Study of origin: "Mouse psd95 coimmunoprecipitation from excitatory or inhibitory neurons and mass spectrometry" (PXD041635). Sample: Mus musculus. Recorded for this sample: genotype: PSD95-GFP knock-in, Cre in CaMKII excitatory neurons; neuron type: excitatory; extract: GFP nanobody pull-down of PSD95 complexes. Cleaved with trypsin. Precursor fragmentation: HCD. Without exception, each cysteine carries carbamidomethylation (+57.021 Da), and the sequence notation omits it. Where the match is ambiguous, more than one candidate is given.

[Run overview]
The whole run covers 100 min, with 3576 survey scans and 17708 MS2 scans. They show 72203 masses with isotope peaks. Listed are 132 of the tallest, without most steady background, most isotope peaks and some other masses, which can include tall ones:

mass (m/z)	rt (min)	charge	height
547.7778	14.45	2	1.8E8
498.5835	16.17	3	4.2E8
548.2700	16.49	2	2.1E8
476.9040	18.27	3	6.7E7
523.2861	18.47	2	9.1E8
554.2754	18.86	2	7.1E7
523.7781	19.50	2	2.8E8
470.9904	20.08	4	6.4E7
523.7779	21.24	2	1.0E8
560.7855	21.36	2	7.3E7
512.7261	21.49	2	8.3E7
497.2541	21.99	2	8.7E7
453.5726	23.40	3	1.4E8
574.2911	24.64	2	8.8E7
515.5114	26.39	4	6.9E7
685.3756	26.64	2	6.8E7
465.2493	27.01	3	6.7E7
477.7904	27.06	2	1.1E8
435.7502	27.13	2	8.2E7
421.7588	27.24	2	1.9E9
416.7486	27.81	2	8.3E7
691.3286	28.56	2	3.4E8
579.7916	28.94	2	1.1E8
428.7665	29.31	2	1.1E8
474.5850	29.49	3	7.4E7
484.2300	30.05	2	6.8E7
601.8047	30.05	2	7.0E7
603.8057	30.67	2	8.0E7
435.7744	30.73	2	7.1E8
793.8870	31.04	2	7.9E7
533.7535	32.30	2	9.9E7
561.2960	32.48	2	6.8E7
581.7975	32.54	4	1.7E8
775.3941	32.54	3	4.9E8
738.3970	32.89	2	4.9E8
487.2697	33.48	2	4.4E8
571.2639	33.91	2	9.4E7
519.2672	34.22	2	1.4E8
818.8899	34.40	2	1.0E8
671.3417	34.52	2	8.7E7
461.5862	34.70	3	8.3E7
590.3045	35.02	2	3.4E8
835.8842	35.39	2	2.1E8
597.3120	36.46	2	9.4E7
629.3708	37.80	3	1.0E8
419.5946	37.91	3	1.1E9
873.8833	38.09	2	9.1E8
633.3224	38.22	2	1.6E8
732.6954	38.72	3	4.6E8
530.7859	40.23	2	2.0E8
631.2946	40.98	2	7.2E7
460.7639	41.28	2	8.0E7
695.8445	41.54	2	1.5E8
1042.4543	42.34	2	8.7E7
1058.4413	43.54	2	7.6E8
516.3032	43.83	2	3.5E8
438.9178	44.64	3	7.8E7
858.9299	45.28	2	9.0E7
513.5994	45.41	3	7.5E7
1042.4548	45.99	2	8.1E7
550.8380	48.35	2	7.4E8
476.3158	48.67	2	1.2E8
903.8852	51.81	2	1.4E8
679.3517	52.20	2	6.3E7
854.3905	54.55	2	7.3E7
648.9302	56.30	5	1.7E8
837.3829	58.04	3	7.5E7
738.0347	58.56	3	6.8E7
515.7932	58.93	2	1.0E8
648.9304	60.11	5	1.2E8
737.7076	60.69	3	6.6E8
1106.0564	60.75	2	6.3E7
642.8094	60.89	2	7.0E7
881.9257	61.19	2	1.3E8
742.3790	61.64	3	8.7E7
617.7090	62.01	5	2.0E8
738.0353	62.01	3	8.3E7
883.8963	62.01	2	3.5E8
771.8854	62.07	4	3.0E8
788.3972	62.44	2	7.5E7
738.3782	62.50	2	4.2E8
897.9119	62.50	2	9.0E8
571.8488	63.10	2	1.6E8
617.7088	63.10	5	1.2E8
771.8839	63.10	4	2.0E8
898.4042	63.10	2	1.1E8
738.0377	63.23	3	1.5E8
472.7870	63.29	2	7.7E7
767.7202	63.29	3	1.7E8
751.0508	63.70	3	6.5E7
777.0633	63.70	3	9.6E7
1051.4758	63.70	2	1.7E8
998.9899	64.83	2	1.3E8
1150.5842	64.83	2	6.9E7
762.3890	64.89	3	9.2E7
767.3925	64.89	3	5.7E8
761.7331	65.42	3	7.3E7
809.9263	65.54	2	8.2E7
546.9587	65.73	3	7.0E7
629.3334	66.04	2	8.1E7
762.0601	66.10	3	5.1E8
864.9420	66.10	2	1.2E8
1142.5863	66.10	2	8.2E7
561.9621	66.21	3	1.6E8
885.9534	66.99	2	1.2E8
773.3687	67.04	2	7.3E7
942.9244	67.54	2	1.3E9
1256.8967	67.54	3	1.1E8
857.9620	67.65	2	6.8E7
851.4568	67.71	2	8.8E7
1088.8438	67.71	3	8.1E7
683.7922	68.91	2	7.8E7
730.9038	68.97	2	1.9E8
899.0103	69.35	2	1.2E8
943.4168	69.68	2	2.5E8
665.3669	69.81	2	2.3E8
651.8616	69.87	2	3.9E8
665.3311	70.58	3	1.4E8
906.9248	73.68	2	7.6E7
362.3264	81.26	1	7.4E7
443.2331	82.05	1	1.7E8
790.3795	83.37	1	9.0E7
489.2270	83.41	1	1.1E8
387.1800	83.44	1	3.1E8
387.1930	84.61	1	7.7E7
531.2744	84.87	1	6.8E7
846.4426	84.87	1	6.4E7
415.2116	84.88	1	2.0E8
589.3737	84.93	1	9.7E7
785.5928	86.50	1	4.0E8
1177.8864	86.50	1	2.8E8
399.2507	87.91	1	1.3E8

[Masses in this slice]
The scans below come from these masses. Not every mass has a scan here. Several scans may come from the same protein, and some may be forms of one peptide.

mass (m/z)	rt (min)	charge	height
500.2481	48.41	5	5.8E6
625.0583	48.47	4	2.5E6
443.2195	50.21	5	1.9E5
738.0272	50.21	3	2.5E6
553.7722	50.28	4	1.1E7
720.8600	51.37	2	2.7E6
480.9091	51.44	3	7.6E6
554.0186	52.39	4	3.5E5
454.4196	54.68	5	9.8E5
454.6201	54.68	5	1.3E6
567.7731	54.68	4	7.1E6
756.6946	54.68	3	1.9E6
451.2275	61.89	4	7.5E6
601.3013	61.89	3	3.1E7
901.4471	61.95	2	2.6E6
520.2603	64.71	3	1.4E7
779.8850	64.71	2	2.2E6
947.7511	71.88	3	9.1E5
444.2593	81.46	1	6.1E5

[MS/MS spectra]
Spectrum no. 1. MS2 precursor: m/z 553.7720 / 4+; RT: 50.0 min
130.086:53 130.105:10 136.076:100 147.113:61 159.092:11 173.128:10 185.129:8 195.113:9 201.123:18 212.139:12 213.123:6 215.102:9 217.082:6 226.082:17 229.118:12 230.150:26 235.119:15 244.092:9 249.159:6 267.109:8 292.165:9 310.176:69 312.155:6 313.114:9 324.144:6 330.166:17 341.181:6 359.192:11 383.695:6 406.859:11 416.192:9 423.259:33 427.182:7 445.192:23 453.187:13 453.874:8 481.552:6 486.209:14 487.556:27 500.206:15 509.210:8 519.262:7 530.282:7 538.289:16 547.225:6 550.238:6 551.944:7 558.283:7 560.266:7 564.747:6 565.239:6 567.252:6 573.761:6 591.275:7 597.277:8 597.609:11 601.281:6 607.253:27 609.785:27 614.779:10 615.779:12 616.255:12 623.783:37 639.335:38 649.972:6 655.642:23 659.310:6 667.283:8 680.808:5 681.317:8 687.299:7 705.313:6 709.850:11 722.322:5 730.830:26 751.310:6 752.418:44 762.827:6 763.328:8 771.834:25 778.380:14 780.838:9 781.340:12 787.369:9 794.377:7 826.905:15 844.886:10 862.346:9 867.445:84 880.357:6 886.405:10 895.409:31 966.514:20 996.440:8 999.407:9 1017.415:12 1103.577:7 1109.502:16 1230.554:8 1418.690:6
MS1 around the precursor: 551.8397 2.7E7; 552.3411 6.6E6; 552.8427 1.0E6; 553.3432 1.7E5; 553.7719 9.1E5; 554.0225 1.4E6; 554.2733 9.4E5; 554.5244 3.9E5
Peak labels: 136.076 [immonium Y] | 867.445 [y(7)] | 310.176 [y(2)] | 147.113 [y(1)] | 130.086 [y(1)-NH3] | 752.418 [y(6)] | 639.335 [y(5)] | 623.783 [b(10)²⁺] | 423.259 [y(3)] | 895.409 [b(15)²⁺] | 487.556 [b(12)³⁺] | 730.830 [b(12)²⁺] | 230.150 [b(2)] | 445.192 [int. DLTD] | 966.514 [y(8)] | 201.123 [int. DL-CO] | 330.166 [int. DLT] | 226.082 [int. EN-H2O] | 1109.502 [b(9)] | 538.289 [y(4)] | 235.119 [int. PH] | 826.905 [y(13)²⁺] | 778.380 [y(12)²⁺] | 453.187 [int. HWE] | 212.139 [b(2)-H2O] | 229.118 [int. DL] | 709.850 [y(11)²⁺] | 359.192 [b(3)] | 597.609 [b(15)³⁺ isotope] | 159.092 [immonium W] | 614.779 [b(10)-H2O²⁺] | 886.405 [b(15)-H2O²⁺] | 244.092 [int. EN] | 787.369 [b(13)²⁺] | 215.102 [int. VD] | 292.165 [y(2)-H2O] | 416.192 [b(10)³⁺] | 597.277 [b(15)³⁺] | 267.109 [int. EH] | 794.377 [b(7)] | 687.299 [int. PHWEH] | 560.266 [b(5)] | 1103.577 [y(9)] | 1418.690 [y(11)] | 217.082 [int. TD] | 312.155 [int. DLT-H2O] | 213.123 [b(2)-NH3] | 550.238 [int. PHWE] | 324.144 [int. HW] | 341.181 [b(3)-H2O] | 722.322 [b(12)-NH3²⁺]
Matches:
#1 TKENSPHWEHVDLTDIYK [very strong, 99%]
Source protein: Glutamate receptor ionotropic, NMDA 2B (Grin2b, Q01097)

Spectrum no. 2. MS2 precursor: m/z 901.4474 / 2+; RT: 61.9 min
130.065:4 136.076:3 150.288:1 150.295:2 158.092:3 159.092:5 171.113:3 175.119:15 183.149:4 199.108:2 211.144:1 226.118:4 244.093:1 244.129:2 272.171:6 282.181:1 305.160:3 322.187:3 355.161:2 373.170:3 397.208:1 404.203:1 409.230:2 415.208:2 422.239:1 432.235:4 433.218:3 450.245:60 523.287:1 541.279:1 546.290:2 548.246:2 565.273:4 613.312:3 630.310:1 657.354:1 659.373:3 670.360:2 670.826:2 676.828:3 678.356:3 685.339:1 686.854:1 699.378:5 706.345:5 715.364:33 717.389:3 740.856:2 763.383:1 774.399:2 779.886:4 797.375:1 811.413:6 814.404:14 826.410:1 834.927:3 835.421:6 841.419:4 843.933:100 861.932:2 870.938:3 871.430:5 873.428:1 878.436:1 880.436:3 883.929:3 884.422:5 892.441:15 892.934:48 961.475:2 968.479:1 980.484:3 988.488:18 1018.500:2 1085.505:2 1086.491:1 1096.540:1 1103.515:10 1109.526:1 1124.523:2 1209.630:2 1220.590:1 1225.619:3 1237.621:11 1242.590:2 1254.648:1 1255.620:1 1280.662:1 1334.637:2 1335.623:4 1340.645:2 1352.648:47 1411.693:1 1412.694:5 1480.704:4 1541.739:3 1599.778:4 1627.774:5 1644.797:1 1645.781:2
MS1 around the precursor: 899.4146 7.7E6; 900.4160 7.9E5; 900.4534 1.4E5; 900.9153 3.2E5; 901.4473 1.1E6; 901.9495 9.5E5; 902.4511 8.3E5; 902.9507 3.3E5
Peak labels: 843.933 [y(13)²⁺] | 450.245 [y(3)] | 892.934 [prec-NH3²⁺] | 1352.648 [b(11)] | 715.364 [y(11)²⁺] | 988.488 [y(7)] | 892.441 [prec-H2O²⁺] | 175.119 [y(1)] | 814.404 [b(7)] | 1237.621 [b(10)] | 1103.515 [y(8)] | 835.421 [y(13)-NH3²⁺] | 699.378 [b(6)] | 1412.694 [y(11)-NH3] | 1627.774 [b(13)] | 1335.623 [b(11)-NH3] | 841.419 [y(6)] | 1599.778 [a(13)] | 779.886 [y(12)²⁺] | 1480.704 [b(12)] | 565.273 [y(4)] | 432.235 [y(3)-H2O] | 226.118 [b(2)-H2O] | 158.092 [y(1)-NH3] | 305.160 [y(2)-NH3] | 136.076 [immonium Y] | 1541.739 [y(12)-NH3] | 171.113 [int. GL] | 433.218 [y(3)-NH3] | 676.828 [b(11)²⁺] | 373.170 [b(3)] | 834.927 [y(13)-H2O²⁺] | 322.187 [y(2)] | 678.356 [y(5)] | 961.475 [b(8)] | 1242.590 [y(9)-NH3] | 740.856 [b(12)²⁺] | 355.161 [b(3)-H2O] | 1334.637 [b(11)-H2O] | 244.129 [b(2)] | 1209.630 [a(10)] | 1085.505 [y(8)-H2O] | 548.246 [y(4)-NH3] | 797.375 [b(7)-NH3] | 1220.590 [b(10)-NH3] | 1086.491 [y(8)-NH3] | 686.854 [y(10)²⁺] | 630.310 [y(9)²⁺] | 244.093 [int. DQ]
Matches:
#1 DKEGLRDFYLDQFR [very strong, 99%]
Source protein: Glutamate receptor ionotropic, NMDA 2B (Grin2b, Q01097)

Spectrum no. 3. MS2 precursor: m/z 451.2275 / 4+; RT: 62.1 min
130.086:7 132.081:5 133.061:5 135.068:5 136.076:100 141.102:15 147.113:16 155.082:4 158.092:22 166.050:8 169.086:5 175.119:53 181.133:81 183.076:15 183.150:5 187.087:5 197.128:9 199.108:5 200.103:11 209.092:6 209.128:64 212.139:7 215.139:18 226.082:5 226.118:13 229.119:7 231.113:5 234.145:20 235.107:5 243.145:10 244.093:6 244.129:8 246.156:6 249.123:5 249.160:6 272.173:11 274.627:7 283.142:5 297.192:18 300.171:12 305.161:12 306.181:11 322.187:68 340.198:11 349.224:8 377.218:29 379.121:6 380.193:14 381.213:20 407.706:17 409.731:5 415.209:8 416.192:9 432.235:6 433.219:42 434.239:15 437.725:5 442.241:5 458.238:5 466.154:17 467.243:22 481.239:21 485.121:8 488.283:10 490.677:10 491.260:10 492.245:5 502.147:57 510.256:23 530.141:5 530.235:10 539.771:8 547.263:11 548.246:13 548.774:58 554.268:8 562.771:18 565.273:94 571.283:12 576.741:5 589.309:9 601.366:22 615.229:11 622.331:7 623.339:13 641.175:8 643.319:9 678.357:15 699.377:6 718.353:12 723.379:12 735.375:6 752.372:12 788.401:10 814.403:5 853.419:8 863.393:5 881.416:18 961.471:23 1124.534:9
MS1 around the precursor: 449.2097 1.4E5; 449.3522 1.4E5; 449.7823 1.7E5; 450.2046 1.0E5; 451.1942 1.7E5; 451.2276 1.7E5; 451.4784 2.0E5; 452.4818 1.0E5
Same neutral mass as scan 2, at another charge and at about the same time. The peaks in common include that scan's b(2), b(6), b(7), b(8), y(1), y(2), y(4) and y(5).
Peak labels: 136.076 [immonium Y] | 565.273 [y(4)] | 322.187 [y(2)] | 175.119 [y(1)] | 433.219 [y(3)-NH3] | 961.471 [b(8)] | 158.092 [y(1)-NH3] | 481.239 [b(8)²⁺] | 562.771 [b(9)²⁺] | 407.706 [b(7)²⁺] | 678.357 [y(5)] | 548.246 [y(4)-NH3] | 226.118 [b(2)-H2O] | 305.161 [y(2)-NH3] | 547.263 [y(4)-H2O] | 1124.534 [b(9)] | 244.129 [b(2)] | 274.627 [y(4)-NH3²⁺] | 432.235 [y(3)-H2O] | 699.377 [b(6)] | 283.142 [y(4)²⁺] | 458.238 [y(10)³⁺] | 442.241 [int. GLRD] | 187.087 [b(3)²⁺] | 814.403 [b(7)]
Matches:
#1 DKEGLRDFYLDQFR [very strong, 99%]
Source protein: Glutamate receptor ionotropic, NMDA 2B (Grin2b, Q01097)

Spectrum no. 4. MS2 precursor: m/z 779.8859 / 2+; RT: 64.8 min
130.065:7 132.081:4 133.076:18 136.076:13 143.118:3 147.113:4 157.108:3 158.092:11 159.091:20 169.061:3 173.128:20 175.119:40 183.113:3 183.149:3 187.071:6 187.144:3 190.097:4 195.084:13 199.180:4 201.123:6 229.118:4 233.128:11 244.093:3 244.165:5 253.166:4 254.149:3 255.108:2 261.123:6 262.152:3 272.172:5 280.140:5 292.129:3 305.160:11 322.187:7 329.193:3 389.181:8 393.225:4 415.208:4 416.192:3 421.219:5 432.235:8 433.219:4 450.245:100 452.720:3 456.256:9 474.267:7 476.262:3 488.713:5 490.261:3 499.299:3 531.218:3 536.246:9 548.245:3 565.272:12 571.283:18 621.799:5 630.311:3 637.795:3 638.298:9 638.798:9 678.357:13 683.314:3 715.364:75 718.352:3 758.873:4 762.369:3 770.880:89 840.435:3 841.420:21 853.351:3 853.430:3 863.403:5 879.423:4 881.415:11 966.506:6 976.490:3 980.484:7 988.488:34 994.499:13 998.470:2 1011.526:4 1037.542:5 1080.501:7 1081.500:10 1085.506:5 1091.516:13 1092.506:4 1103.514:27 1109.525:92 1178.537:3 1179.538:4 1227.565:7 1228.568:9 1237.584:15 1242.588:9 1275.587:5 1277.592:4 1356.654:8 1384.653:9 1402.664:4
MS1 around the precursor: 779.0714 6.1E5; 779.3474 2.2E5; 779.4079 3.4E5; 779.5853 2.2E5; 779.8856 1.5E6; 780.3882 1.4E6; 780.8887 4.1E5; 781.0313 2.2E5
Against scan 2, this peptide measures about 243.12 Da lighter. The peaks in common include scan 2's y(3), y(4), y(5), y(6), y(7), y(8), y(9)²⁺ and y(11)²⁺. Moved by the same mass: that scan's b(6) to 456.256 (b(4) here), b(7) to 571.283 (b(5) here), b(8) to 718.352 (b(6) here), b(10) to 994.499 (b(8) here), b(11) to 1109.525 (b(9) here).
Peak labels: 450.245 [y(3)] | 1109.525 [b(9)] | 770.880 [prec-H2O²⁺] | 715.364 [y(11)²⁺] | 175.119 [y(1)] | 988.488 [y(7)] | 1103.514 [y(8)] | 841.420 [y(6)] | 571.283 [b(5)] | 1237.584 [b(10)] | 678.357 [y(5)] | 1091.516 [b(9)-H2O] | 994.499 [b(8)] | 136.076 [immonium Y] | 565.272 [y(4)] | 881.415 [b(7)] | 305.160 [y(2)-NH3] | 158.092 [y(1)-NH3] | 1242.588 [y(9)-NH3] | 1384.653 [b(11)] | 456.256 [b(4)] | 1356.654 [a(11)] | 432.235 [y(3)-H2O] | 322.187 [y(2)] | 201.123 [int. LD-CO] | 187.071 [b(2)] | 966.506 [a(8)] | 621.799 [y(9)-NH3²⁺] | 863.403 [b(7)-H2O] | 1085.506 [y(8)-H2O] | 433.219 [y(3)-NH3] | 229.118 [int. LD] | 1092.506 [b(9)-NH3] | 244.093 [int. DQ] | 630.311 [y(9)²⁺] | 548.245 [y(4)-NH3] | 718.352 [b(6)] | 157.108 [y(1)-H2O] | 169.061 [b(2)-H2O] | 976.490 [b(8)-H2O]
Matches:
#1 EGLRDFYLDQFR [very strong, 99%]
Source protein: Glutamate receptor ionotropic, NMDA 2B (Grin2b, Q01097)

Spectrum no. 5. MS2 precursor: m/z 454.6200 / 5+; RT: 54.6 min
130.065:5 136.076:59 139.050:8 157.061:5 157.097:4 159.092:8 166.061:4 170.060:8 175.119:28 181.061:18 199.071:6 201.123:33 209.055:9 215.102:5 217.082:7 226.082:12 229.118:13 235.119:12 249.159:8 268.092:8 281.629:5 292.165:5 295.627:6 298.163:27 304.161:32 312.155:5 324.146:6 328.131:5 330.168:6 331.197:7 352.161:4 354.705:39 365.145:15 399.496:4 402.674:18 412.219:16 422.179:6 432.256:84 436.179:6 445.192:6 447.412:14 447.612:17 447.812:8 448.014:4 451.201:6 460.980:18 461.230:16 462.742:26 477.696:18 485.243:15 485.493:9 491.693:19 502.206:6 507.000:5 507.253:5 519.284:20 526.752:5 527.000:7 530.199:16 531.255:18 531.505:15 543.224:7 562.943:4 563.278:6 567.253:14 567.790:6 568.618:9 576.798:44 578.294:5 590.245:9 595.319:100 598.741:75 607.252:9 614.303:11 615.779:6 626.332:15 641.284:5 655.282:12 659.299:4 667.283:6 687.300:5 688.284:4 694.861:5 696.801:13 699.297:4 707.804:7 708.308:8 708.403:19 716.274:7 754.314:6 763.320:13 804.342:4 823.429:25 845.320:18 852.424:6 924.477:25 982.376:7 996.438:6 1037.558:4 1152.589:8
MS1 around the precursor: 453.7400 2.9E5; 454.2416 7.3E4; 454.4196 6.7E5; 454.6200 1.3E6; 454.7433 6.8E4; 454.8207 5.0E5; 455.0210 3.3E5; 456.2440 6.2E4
Peak labels: 595.319 [y(4)] | 432.256 [y(3)] | 136.076 [immonium Y] | 576.798 [y(9)²⁺] | 354.705 [y(5)²⁺] | 201.123 [int. DL-CO] | 304.161 [y(2)] | 175.119 [y(1)] | 298.163 [y(4)²⁺] | 462.742 [y(7)²⁺] | 924.477 [y(7)] | 823.429 [y(6)] | 519.284 [y(8)²⁺] | 708.403 [y(5)] | 412.219 [y(6)²⁺] | 626.332 [y(10)²⁺] | 229.118 [int. DL] | 226.082 [b(2)-H2O] | 235.119 [int. PH] | 614.303 [y(14)³⁺] | 590.245 [int. HWEH] | 568.618 [y(13)³⁺] | 607.252 [b(10)-H2O²⁺] | 159.092 [immonium W] | 1152.589 [y(9)] | 217.082 [int. TD] | 445.192 [int. DLTD] | 330.168 [int. DLT] | 567.790 [y(9)-H2O²⁺] | 852.424 [y(13)²⁺] | 324.146 [int. HW] | 199.071 [int. TD-H2O] | 694.861 [y(11)²⁺] | 578.294 [y(4)-NH3] | 215.102 [int. VD] | 687.300 [int. PHWEH] | 312.155 [int. DLT-H2O] | 292.165 [int. YK] | 1037.558 [y(8)] | 352.161 [int. HVD]
Matches:
#1 ENSPHWEHVDLTDIYKER at M+1 [very strong, 99%]
Source protein: Glutamate receptor ionotropic, NMDA 2B (Grin2b, Q01097)

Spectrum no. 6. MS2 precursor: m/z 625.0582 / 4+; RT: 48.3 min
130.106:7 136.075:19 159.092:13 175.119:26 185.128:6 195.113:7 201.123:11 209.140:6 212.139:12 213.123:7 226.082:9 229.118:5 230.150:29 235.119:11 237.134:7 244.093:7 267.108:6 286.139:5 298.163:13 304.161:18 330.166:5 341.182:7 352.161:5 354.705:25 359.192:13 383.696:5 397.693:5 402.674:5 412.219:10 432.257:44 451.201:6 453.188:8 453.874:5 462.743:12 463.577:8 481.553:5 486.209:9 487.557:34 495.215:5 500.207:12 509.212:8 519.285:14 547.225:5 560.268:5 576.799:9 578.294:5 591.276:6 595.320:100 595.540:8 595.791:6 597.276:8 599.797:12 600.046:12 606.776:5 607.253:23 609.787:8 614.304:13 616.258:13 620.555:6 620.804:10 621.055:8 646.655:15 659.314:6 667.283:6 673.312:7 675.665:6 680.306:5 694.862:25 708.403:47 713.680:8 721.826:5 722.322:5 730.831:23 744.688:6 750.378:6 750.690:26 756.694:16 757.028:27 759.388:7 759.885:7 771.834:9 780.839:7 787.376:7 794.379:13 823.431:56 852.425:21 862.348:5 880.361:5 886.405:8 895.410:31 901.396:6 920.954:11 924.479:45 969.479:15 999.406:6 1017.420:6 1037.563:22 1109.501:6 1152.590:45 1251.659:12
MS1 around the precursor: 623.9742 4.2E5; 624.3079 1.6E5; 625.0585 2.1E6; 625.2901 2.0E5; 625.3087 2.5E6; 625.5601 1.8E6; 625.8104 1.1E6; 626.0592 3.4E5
Compared with scan 1, this peptide measures about 285.14 Da heavier. The peaks in common include scan 1's b(5), b(7), b(9), b(12)²⁺, b(12)³⁺, b(13)²⁺, b(15)²⁺ and b(15)³⁺. Shifted by that mass: scan 1's y(1) to 432.257 (y(3) here), y(2) to 595.320 (y(4) here), y(3) to 708.403 (y(5) here), y(4) to 823.431 (y(6) here), y(5) to 924.479 (y(7) here).
Peak labels: 595.320 [y(4)] | 823.431 [y(6)] | 708.403 [y(5)] | 1152.590 [y(9)] | 924.479 [y(7)] | 432.257 [y(3)] | 487.557 [b(12)³⁺] | 895.410 [b(15)²⁺] | 230.150 [b(2)] | 757.028 [y(18)³⁺ isotope] | 175.119 [y(1)] | 354.705 [y(5)²⁺] | 694.862 [y(11)²⁺] | 730.831 [b(12)²⁺] | 1037.563 [y(8)] | 852.425 [y(13)²⁺] | 136.075 [immonium Y] | 304.161 [y(2)] | 756.694 [y(18)³⁺] | 646.655 [y(15)³⁺] | 969.479 [y(15)²⁺] | 519.285 [y(8)²⁺] | 298.163 [y(4)²⁺] | 359.192 [b(3)] | 159.092 [immonium W] | 794.379 [b(7)] | 614.304 [y(14)³⁺] | 600.046 [y(19)⁴⁺ isotope] | 462.743 [y(7)²⁺] | 212.139 [b(2)-H2O] | 1251.659 [y(10)] | 599.797 [y(19)⁴⁺] | 235.119 [int. PH] | 201.123 [int. DL-CO] | 920.954 [y(14)²⁺] | 620.804 [prec-NH3⁴⁺] | 412.219 [y(6)²⁺] | 576.799 [y(9)²⁺] | 226.082 [int. EN-H2O] | 453.188 [int. HWE] | 597.276 [b(15)³⁺] | 621.055 [prec-NH3⁴⁺ isotope] | 886.405 [b(15)-H2O²⁺] | 713.680 [y(17)³⁺] | 463.577 [y(11)³⁺] | 237.134 [int. HV] | 787.376 [b(13)²⁺] | 244.093 [int. EN] | 341.182 [b(3)-H2O] | 759.885 [y(12)²⁺ isotope] | 213.123 [b(2)-NH3] | 673.312 [b(11)²⁺] | 759.388 [y(12)²⁺] | 675.665 [y(16)³⁺] | 209.140 [int. HV-CO] | 267.108 [int. EH] | 750.378 [y(12)-H2O²⁺] | 1109.501 [b(9)] | 620.555 [prec-H2O⁴⁺] | 722.322 [b(12)-NH3²⁺] | 397.693 [b(7)²⁺] | 560.268 [b(5)] | 721.826 [b(12)-H2O²⁺] | 578.294 [y(4)-NH3] | 330.166 [int. DLT] | 352.161 [int. HVD] | 229.118 [int. DL]
Matches:
#1 TKENSPHWEHVDLTDIYKER [very strong, 99%]
Source protein: Glutamate receptor ionotropic, NMDA 2B (Grin2b, Q01097)

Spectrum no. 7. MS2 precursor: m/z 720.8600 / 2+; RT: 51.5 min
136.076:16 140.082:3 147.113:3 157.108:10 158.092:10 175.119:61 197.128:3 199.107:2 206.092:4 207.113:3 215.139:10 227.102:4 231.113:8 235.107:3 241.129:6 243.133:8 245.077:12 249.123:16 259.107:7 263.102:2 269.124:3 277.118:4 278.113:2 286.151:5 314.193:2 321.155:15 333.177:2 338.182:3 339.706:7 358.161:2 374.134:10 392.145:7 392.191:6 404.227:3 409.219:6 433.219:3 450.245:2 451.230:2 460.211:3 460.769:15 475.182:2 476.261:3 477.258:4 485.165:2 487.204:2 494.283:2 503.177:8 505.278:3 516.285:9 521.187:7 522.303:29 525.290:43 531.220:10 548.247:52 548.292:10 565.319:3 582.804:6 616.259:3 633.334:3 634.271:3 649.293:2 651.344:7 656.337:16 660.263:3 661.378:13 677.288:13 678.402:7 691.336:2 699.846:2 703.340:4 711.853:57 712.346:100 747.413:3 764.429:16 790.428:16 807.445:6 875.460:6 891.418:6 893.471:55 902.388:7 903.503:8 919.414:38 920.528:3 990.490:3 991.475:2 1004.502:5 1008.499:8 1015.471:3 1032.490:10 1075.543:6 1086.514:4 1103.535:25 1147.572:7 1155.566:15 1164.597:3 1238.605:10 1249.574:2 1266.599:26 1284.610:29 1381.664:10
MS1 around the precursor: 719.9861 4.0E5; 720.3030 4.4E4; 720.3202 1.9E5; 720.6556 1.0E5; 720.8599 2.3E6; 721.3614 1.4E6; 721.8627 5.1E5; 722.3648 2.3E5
Peak labels: 712.346 [prec-NH3²⁺] | 175.119 [y(1)] | 711.853 [prec-H2O²⁺] | 893.471 [y(7)] | 548.247 [b(4)] | 919.414 [b(7)] | 1284.610 [y(10)] | 522.303 [y(4)] | 1266.599 [b(10)] | 1103.535 [b(9)] | 249.123 [int. EF-CO] | 136.076 [immonium Y] | 764.429 [y(6)] | 1155.566 [y(9)] | 321.155 [y(2)-NH3] | 677.288 [b(5)] | 245.077 [int. DE] | 374.134 [int. EFD-H2O] | 1238.605 [a(10)] | 1032.490 [b(8)] | 531.220 [b(4)-NH3] | 157.108 [y(1)-H2O] | 215.139 [int. EI-CO] | 158.092 [y(1)-NH3] | 243.133 [int. EI] | 1008.499 [y(8)] | 651.344 [y(5)] | 259.107 [int. EF-H2O] | 521.187 [int. EFDE] | 902.388 [b(7)-NH3] | 392.145 [int. EFD] | 392.191 [y(3)-NH3] | 875.460 [y(7)-H2O] | 409.219 [y(3)] | 1075.543 [a(9)] | 891.418 [a(7)] | 1004.502 [a(8)] | 286.151 [b(2)] | 277.118 [int. EF] | 1086.514 [b(9)-NH3] | 269.124 [b(2)-NH3] | 207.113 [int. AY-CO] | 660.263 [b(5)-NH3] | 1015.471 [b(8)-NH3] | 235.107 [int. AY] | 990.490 [y(8)-H2O] | 505.278 [y(4)-NH3] | 338.182 [y(2)] | 460.211 [b(7)²⁺] | 433.219 [b(3)] | 633.334 [y(5)-H2O] | 1249.574 [b(10)-NH3] | 358.161 [int. DEI] | 263.102 [int. FD] | 487.204 [int. DEIE] | 649.293 [a(5)] | 991.475 [y(8)-NH3]
Matches:
#1 REFDEIELAYR [very strong, 99%]
Source protein: Glutamate receptor ionotropic, NMDA 2B (Grin2b, Q01097)

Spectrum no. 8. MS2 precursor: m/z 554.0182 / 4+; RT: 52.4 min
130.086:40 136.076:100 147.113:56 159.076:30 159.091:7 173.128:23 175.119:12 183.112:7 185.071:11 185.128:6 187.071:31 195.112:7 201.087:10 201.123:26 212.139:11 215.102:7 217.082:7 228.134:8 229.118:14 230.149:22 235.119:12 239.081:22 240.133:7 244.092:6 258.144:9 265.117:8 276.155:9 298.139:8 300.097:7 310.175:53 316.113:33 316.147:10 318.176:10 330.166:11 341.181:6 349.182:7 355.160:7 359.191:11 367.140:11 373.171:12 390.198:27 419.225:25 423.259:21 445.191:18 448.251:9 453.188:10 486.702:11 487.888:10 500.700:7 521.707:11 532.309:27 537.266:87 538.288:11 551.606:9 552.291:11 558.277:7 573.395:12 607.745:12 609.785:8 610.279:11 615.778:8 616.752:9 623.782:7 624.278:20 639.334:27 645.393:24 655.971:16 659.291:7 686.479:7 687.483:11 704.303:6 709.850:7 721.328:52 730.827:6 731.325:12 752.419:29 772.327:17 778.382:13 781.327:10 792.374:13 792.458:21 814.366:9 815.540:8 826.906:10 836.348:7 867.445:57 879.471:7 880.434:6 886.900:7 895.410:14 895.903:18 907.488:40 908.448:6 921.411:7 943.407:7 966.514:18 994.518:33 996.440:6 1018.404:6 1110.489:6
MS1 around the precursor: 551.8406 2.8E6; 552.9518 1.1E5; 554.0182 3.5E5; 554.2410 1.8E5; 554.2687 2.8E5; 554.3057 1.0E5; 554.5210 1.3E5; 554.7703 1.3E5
Against scan 1, this peptide measures about 0.98 Da heavier. The peaks in common include scan 1's y(4), y(5), y(6), y(7), y(8), y(11)²⁺, y(12)²⁺ and y(13)²⁺. Shifted by that mass, divided by the ion's charge: that scan's b(9) to 1110.489, b(10)²⁺ to 624.278, b(12)²⁺ to 731.325, b(12)³⁺ to 487.888, b(15)²⁺ to 895.903.
Peak labels: 136.076 [immonium Y] | 867.445 [y(7)] | 147.113 [y(1)] | 310.175 [y(2)] | 130.086 [y(1)-NH3] | 752.419 [y(6)] | 639.334 [y(5)] | 230.149 [b(2)] | 423.259 [y(3)] | 624.278 [b(10)²⁺] | 895.903 [b(15)²⁺] | 445.191 [int. DLTD] | 966.514 [y(8)] | 778.382 [y(12)²⁺] | 373.171 [int. KEN[Deamidated]] | 731.325 [b(12)²⁺] | 552.291 [y(9)²⁺] | 538.288 [y(4)] | 212.139 [b(2)-H2O] | 359.191 [b(3)] | 330.166 [int. DLT] | 487.888 [b(12)³⁺] | 453.188 [int. HWE] | 826.906 [y(13)²⁺] | 551.606 [y(13)³⁺] | 709.850 [y(11)²⁺] | 355.160 [int. KEN[Deamidated]-H2O] | 159.091 [immonium W] | 886.900 [b(15)-H2O²⁺] | 341.181 [b(3)-H2O] | 1110.489 [b(9)]
Matches:
#1 TKEN[Deamidated]SPHWEHVDLTDIYK [strong, 95%]
Source protein: Glutamate receptor ionotropic, NMDA 2B (Grin2b, Q01097)

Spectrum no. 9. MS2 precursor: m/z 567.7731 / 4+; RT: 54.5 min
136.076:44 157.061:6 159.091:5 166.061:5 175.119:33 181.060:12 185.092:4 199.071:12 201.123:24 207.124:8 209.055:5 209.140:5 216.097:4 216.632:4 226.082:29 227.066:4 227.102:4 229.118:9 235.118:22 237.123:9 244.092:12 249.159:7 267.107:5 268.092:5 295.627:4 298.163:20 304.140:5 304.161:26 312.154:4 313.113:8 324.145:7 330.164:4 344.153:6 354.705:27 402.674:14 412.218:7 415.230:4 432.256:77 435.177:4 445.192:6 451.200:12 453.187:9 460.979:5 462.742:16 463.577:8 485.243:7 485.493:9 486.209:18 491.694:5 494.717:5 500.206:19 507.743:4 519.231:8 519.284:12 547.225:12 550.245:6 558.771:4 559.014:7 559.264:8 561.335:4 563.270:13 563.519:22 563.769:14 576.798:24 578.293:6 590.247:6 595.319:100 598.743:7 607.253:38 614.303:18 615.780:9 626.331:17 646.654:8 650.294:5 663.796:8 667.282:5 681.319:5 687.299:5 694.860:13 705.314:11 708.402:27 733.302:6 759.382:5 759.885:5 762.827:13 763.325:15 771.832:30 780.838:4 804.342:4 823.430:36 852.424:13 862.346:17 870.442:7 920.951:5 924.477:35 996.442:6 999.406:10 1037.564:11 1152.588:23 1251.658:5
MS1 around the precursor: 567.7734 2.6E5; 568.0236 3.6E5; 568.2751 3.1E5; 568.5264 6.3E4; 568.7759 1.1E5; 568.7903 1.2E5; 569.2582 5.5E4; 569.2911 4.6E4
Against scan 6, the neutral mass is about 229.14 Da lighter. The peaks in common include scan 6's y(10), y(11)²⁺, y(11)³⁺, y(12)²⁺, y(13)²⁺, y(14)²⁺, y(14)³⁺ and y(15)³⁺. Moved by the same mass, divided by the ion's charge: scan 6's b(15)²⁺ to 780.838 (b(13)²⁺ here).
Peak labels: 595.319 [y(4)] | 432.256 [y(3)] | 136.076 [immonium Y] | 607.253 [b(10)-H2O²⁺] | 823.430 [y(6)] | 924.477 [y(7)] | 175.119 [y(1)] | 771.832 [b(13)-H2O²⁺] | 226.082 [b(2)-H2O] | 708.402 [y(5)] | 354.705 [y(5)²⁺] | 304.161 [y(2)] | 576.798 [y(9)²⁺] | 201.123 [int. DL-CO] | 1152.588 [y(9)] | 235.118 [int. PH] | 563.519 [prec-NH3⁴⁺] | 298.163 [y(4)²⁺] | 500.206 [b(8)-H2O²⁺] | 614.303 [y(14)³⁺] | 626.331 [y(10)²⁺] | 862.346 [b(7)-H2O] | 462.742 [y(7)²⁺] | 563.769 [prec-NH3⁴⁺ isotope] | 563.270 [prec-H2O⁴⁺] | 852.424 [y(13)²⁺] | 694.860 [y(11)²⁺] | 519.284 [y(8)²⁺] | 547.225 [b(5)-H2O] | 244.092 [b(2)] | 1037.564 [y(8)] | 999.406 [b(8)-H2O] | 229.118 [int. DL] | 485.493 [y(15)⁴⁺ isotope] | 453.187 [int. HWE] | 646.654 [y(15)³⁺] | 207.124 [int. PH-CO] | 313.113 [b(3)-H2O] | 463.577 [y(11)³⁺] | 663.796 [b(11)-H2O²⁺] | 485.243 [y(15)⁴⁺] | 324.145 [int. HW] | 412.218 [y(6)²⁺] | 445.192 [int. DLTD] | 578.293 [y(4)-NH3] | 733.302 [b(6)-H2O] | 590.247 [int. HWEH] | 1251.658 [y(10)] | 920.951 [y(14)²⁺] | 267.107 [int. EH] | 687.299 [int. PHWEH] | 759.885 [y(12)²⁺ isotope] | 159.091 [immonium W] | 759.382 [y(12)²⁺] | 780.838 [b(13)²⁺] | 435.177 [int. HWE-H2O] | 216.632 [y(3)²⁺] | 415.230 [y(3)-NH3] | 216.097 [a(2)] | 330.164 [int. DLT] | 185.092 [int. SP] | 227.066 [b(2)-NH3] | 312.154 [int. DLT-H2O]
Matches:
#1 ENSPHWEHVDLTDIYKER [very strong, 99%]
Source protein: Glutamate receptor ionotropic, NMDA 2B (Grin2b, Q01097)

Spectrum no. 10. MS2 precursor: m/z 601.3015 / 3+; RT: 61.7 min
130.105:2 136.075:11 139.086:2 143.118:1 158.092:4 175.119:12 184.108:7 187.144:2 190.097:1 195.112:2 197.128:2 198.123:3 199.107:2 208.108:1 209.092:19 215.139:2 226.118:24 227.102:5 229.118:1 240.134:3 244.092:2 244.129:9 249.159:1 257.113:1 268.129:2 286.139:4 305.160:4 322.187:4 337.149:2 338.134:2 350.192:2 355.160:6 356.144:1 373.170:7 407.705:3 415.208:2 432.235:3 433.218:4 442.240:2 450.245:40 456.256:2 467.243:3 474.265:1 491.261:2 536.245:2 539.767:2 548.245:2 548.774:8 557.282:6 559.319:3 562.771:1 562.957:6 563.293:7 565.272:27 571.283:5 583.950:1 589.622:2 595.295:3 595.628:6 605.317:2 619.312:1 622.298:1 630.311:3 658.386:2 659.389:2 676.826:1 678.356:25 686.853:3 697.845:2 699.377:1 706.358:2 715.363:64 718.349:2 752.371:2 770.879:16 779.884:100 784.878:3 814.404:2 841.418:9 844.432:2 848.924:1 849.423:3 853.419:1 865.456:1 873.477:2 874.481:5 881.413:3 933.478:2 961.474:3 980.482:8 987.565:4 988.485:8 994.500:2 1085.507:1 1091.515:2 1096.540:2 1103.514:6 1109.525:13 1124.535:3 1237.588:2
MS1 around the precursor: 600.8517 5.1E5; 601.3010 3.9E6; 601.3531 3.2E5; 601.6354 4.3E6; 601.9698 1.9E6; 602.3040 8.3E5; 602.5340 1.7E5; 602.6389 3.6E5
The same neutral mass as scan 3, in a different charge state and at about the same time. Recurring here: scan 3's b(7)²⁺, b(8), b(9), b(9)²⁺, y(1), y(2), y(4) and y(5).
Peak labels: 779.884 [y(12)²⁺] | 715.363 [y(11)²⁺] | 450.245 [y(3)] | 565.272 [y(4)] | 678.356 [y(5)] | 226.118 [b(2)-H2O] | 770.879 [y(12)-H2O²⁺] | 175.119 [y(1)] | 136.075 [immonium Y] | 244.129 [b(2)] | 841.418 [y(6)] | 988.485 [y(7)] | 373.170 [b(3)] | 563.293 [y(13)³⁺ isotope] | 595.628 [prec-NH3³⁺] | 562.957 [y(13)³⁺] | 1103.514 [y(8)] | 355.160 [b(3)-H2O] | 227.102 [b(2)-NH3] | 322.187 [y(2)] | 158.092 [y(1)-NH3] | 433.218 [y(3)-NH3] | 305.160 [y(2)-NH3] | 686.853 [y(10)²⁺] | 595.295 [prec-H2O³⁺] | 630.311 [y(9)²⁺] | 1124.535 [b(9)] | 961.474 [b(8)] | 407.705 [b(7)²⁺] | 432.235 [y(3)-H2O] | 442.240 [int. GLRD] | 244.092 [int. DQ] | 814.404 [b(7)] | 548.245 [y(4)-NH3] | 1096.540 [a(9)] | 456.256 [int. EGLR] | 933.478 [a(8)] | 706.358 [y(11)-H2O²⁺] | 350.192 [b(6)²⁺] | 562.771 [b(9)²⁺] | 619.312 [b(10)²⁺] | 1085.507 [y(8)-H2O] | 676.826 [b(11)²⁺] | 356.144 [b(3)-NH3] | 229.118 [int. LD] | 699.377 [b(6)]
Matches:
#1 DKEGLRDFYLDQFR [very strong, 99%]
Source protein: Glutamate receptor ionotropic, NMDA 2B (Grin2b, Q01097)

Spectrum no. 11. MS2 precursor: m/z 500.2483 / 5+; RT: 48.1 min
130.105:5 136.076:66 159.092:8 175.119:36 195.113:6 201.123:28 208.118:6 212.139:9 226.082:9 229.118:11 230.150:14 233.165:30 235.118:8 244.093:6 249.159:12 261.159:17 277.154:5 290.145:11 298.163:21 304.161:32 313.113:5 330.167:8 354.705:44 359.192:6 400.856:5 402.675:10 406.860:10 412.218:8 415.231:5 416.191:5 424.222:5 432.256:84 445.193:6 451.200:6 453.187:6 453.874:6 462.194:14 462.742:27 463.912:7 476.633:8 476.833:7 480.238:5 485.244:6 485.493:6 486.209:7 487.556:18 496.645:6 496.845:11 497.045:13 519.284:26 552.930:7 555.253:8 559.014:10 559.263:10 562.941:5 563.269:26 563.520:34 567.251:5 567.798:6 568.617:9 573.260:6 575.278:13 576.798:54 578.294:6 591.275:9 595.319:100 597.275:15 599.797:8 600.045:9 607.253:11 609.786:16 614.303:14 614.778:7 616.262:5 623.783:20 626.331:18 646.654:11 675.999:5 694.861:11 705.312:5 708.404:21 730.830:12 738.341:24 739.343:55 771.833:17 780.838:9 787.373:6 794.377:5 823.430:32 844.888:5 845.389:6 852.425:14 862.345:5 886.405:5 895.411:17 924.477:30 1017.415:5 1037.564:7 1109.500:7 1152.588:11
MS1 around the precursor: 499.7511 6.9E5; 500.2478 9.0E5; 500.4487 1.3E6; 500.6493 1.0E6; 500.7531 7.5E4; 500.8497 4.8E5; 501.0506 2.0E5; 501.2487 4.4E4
The same neutral mass as scan 6, at another charge and at about the same time. Recurring here: that scan's y(8), y(8)²⁺, y(9), y(9)²⁺, y(11)²⁺, y(13)²⁺, y(14)³⁺ and y(15)³⁺.
Peak labels: 595.319 [y(4)] | 432.256 [y(3)] | 136.076 [immonium Y] | 576.798 [y(9)²⁺] | 354.705 [y(5)²⁺] | 175.119 [y(1)] | 304.161 [y(2)] | 823.430 [y(6)] | 924.477 [y(7)] | 201.123 [int. DL-CO] | 462.742 [y(7)²⁺] | 519.284 [y(8)²⁺] | 708.404 [y(5)] | 298.163 [y(4)²⁺] | 623.783 [b(10)²⁺] | 626.331 [y(10)²⁺] | 487.556 [b(12)³⁺] | 895.411 [b(15)²⁺] | 597.275 [b(15)³⁺] | 614.303 [y(14)³⁺] | 230.150 [b(2)] | 852.425 [y(13)²⁺] | 497.045 [prec-NH3⁵⁺ isotope] | 730.830 [b(12)²⁺] | 249.159 [int. IY-CO] | 496.845 [prec-NH3⁵⁺] | 229.118 [int. DL] | 1152.588 [y(9)] | 694.861 [y(11)²⁺] | 646.654 [y(15)³⁺] | 568.617 [y(13)³⁺] | 212.139 [b(2)-H2O] | 226.082 [int. EN-H2O] | 159.092 [immonium W] | 330.167 [int. DLT] | 412.218 [y(6)²⁺] | 235.118 [int. PH] | 555.253 [b(9)²⁺] | 1109.500 [b(9)] | 614.778 [b(10)-H2O²⁺] | 1037.564 [y(8)] | 496.645 [prec-H2O⁵⁺] | 445.193 [int. DLTD] | 787.373 [b(13)²⁺] | 453.187 [int. HWE] | 359.192 [b(3)] | 208.118 [y(3)-NH3²⁺] | 578.294 [y(4)-NH3] | 567.798 [y(9)-H2O²⁺] | 244.093 [int. EN] | 415.231 [y(3)-NH3] | 886.405 [b(15)-H2O²⁺] | 416.191 [b(10)³⁺] | 794.377 [b(7)] | 277.154 [int. IY]
Matches:
#1 TKENSPHWEHVDLTDIYKER [very strong, 99%]
Source protein: Glutamate receptor ionotropic, NMDA 2B (Grin2b, Q01097)
Likely interfering peptide: FLYLGDDR/2 at m/z 499.75, with 261.159 [b(2)] | 290.145 [y(2)] | 424.222 [b(3)] | 462.194 [y(4)] | 575.278 [y(5)] | 738.341 [y(6)]

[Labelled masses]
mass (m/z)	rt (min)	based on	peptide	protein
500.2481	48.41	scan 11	TKENSPHWEHVDLTDIYKER	Grin2b
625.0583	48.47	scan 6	TKENSPHWEHVDLTDIYKER	Grin2b
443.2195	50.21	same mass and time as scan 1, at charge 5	TKENSPHWEHVDLTDIYK	Grin2b
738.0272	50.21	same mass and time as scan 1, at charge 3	TKENSPHWEHVDLTDIYK	Grin2b
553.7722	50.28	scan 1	TKENSPHWEHVDLTDIYK	Grin2b
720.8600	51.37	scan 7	REFDEIELAYR	Grin2b
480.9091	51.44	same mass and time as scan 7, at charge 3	REFDEIELAYR	Grin2b
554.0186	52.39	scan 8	TKEN[Deamidated]SPHWEHVDLTDIYK	Grin2b
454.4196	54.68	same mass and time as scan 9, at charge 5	ENSPHWEHVDLTDIYKER	Grin2b
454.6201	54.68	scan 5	ENSPHWEHVDLTDIYKER at M+1	Grin2b
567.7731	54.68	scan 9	ENSPHWEHVDLTDIYKER	Grin2b
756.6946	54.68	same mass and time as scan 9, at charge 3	ENSPHWEHVDLTDIYKER	Grin2b
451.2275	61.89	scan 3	DKEGLRDFYLDQFR	Grin2b
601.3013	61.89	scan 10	DKEGLRDFYLDQFR	Grin2b
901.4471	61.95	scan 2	DKEGLRDFYLDQFR	Grin2b
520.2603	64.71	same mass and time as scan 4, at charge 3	EGLRDFYLDQFR	Grin2b
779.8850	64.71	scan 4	EGLRDFYLDQFR	Grin2b
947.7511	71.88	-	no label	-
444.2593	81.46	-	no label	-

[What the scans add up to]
- Scans 1, 2, 3, 4, 5, 6, 7, 8, 9, 10 and 11: 6 peptides of Glutamate receptor ionotropic, NMDA 2B (Grin2b, Q01097). These scans cover residues 1100-1110 and 1125-1158 of its 1482 residues.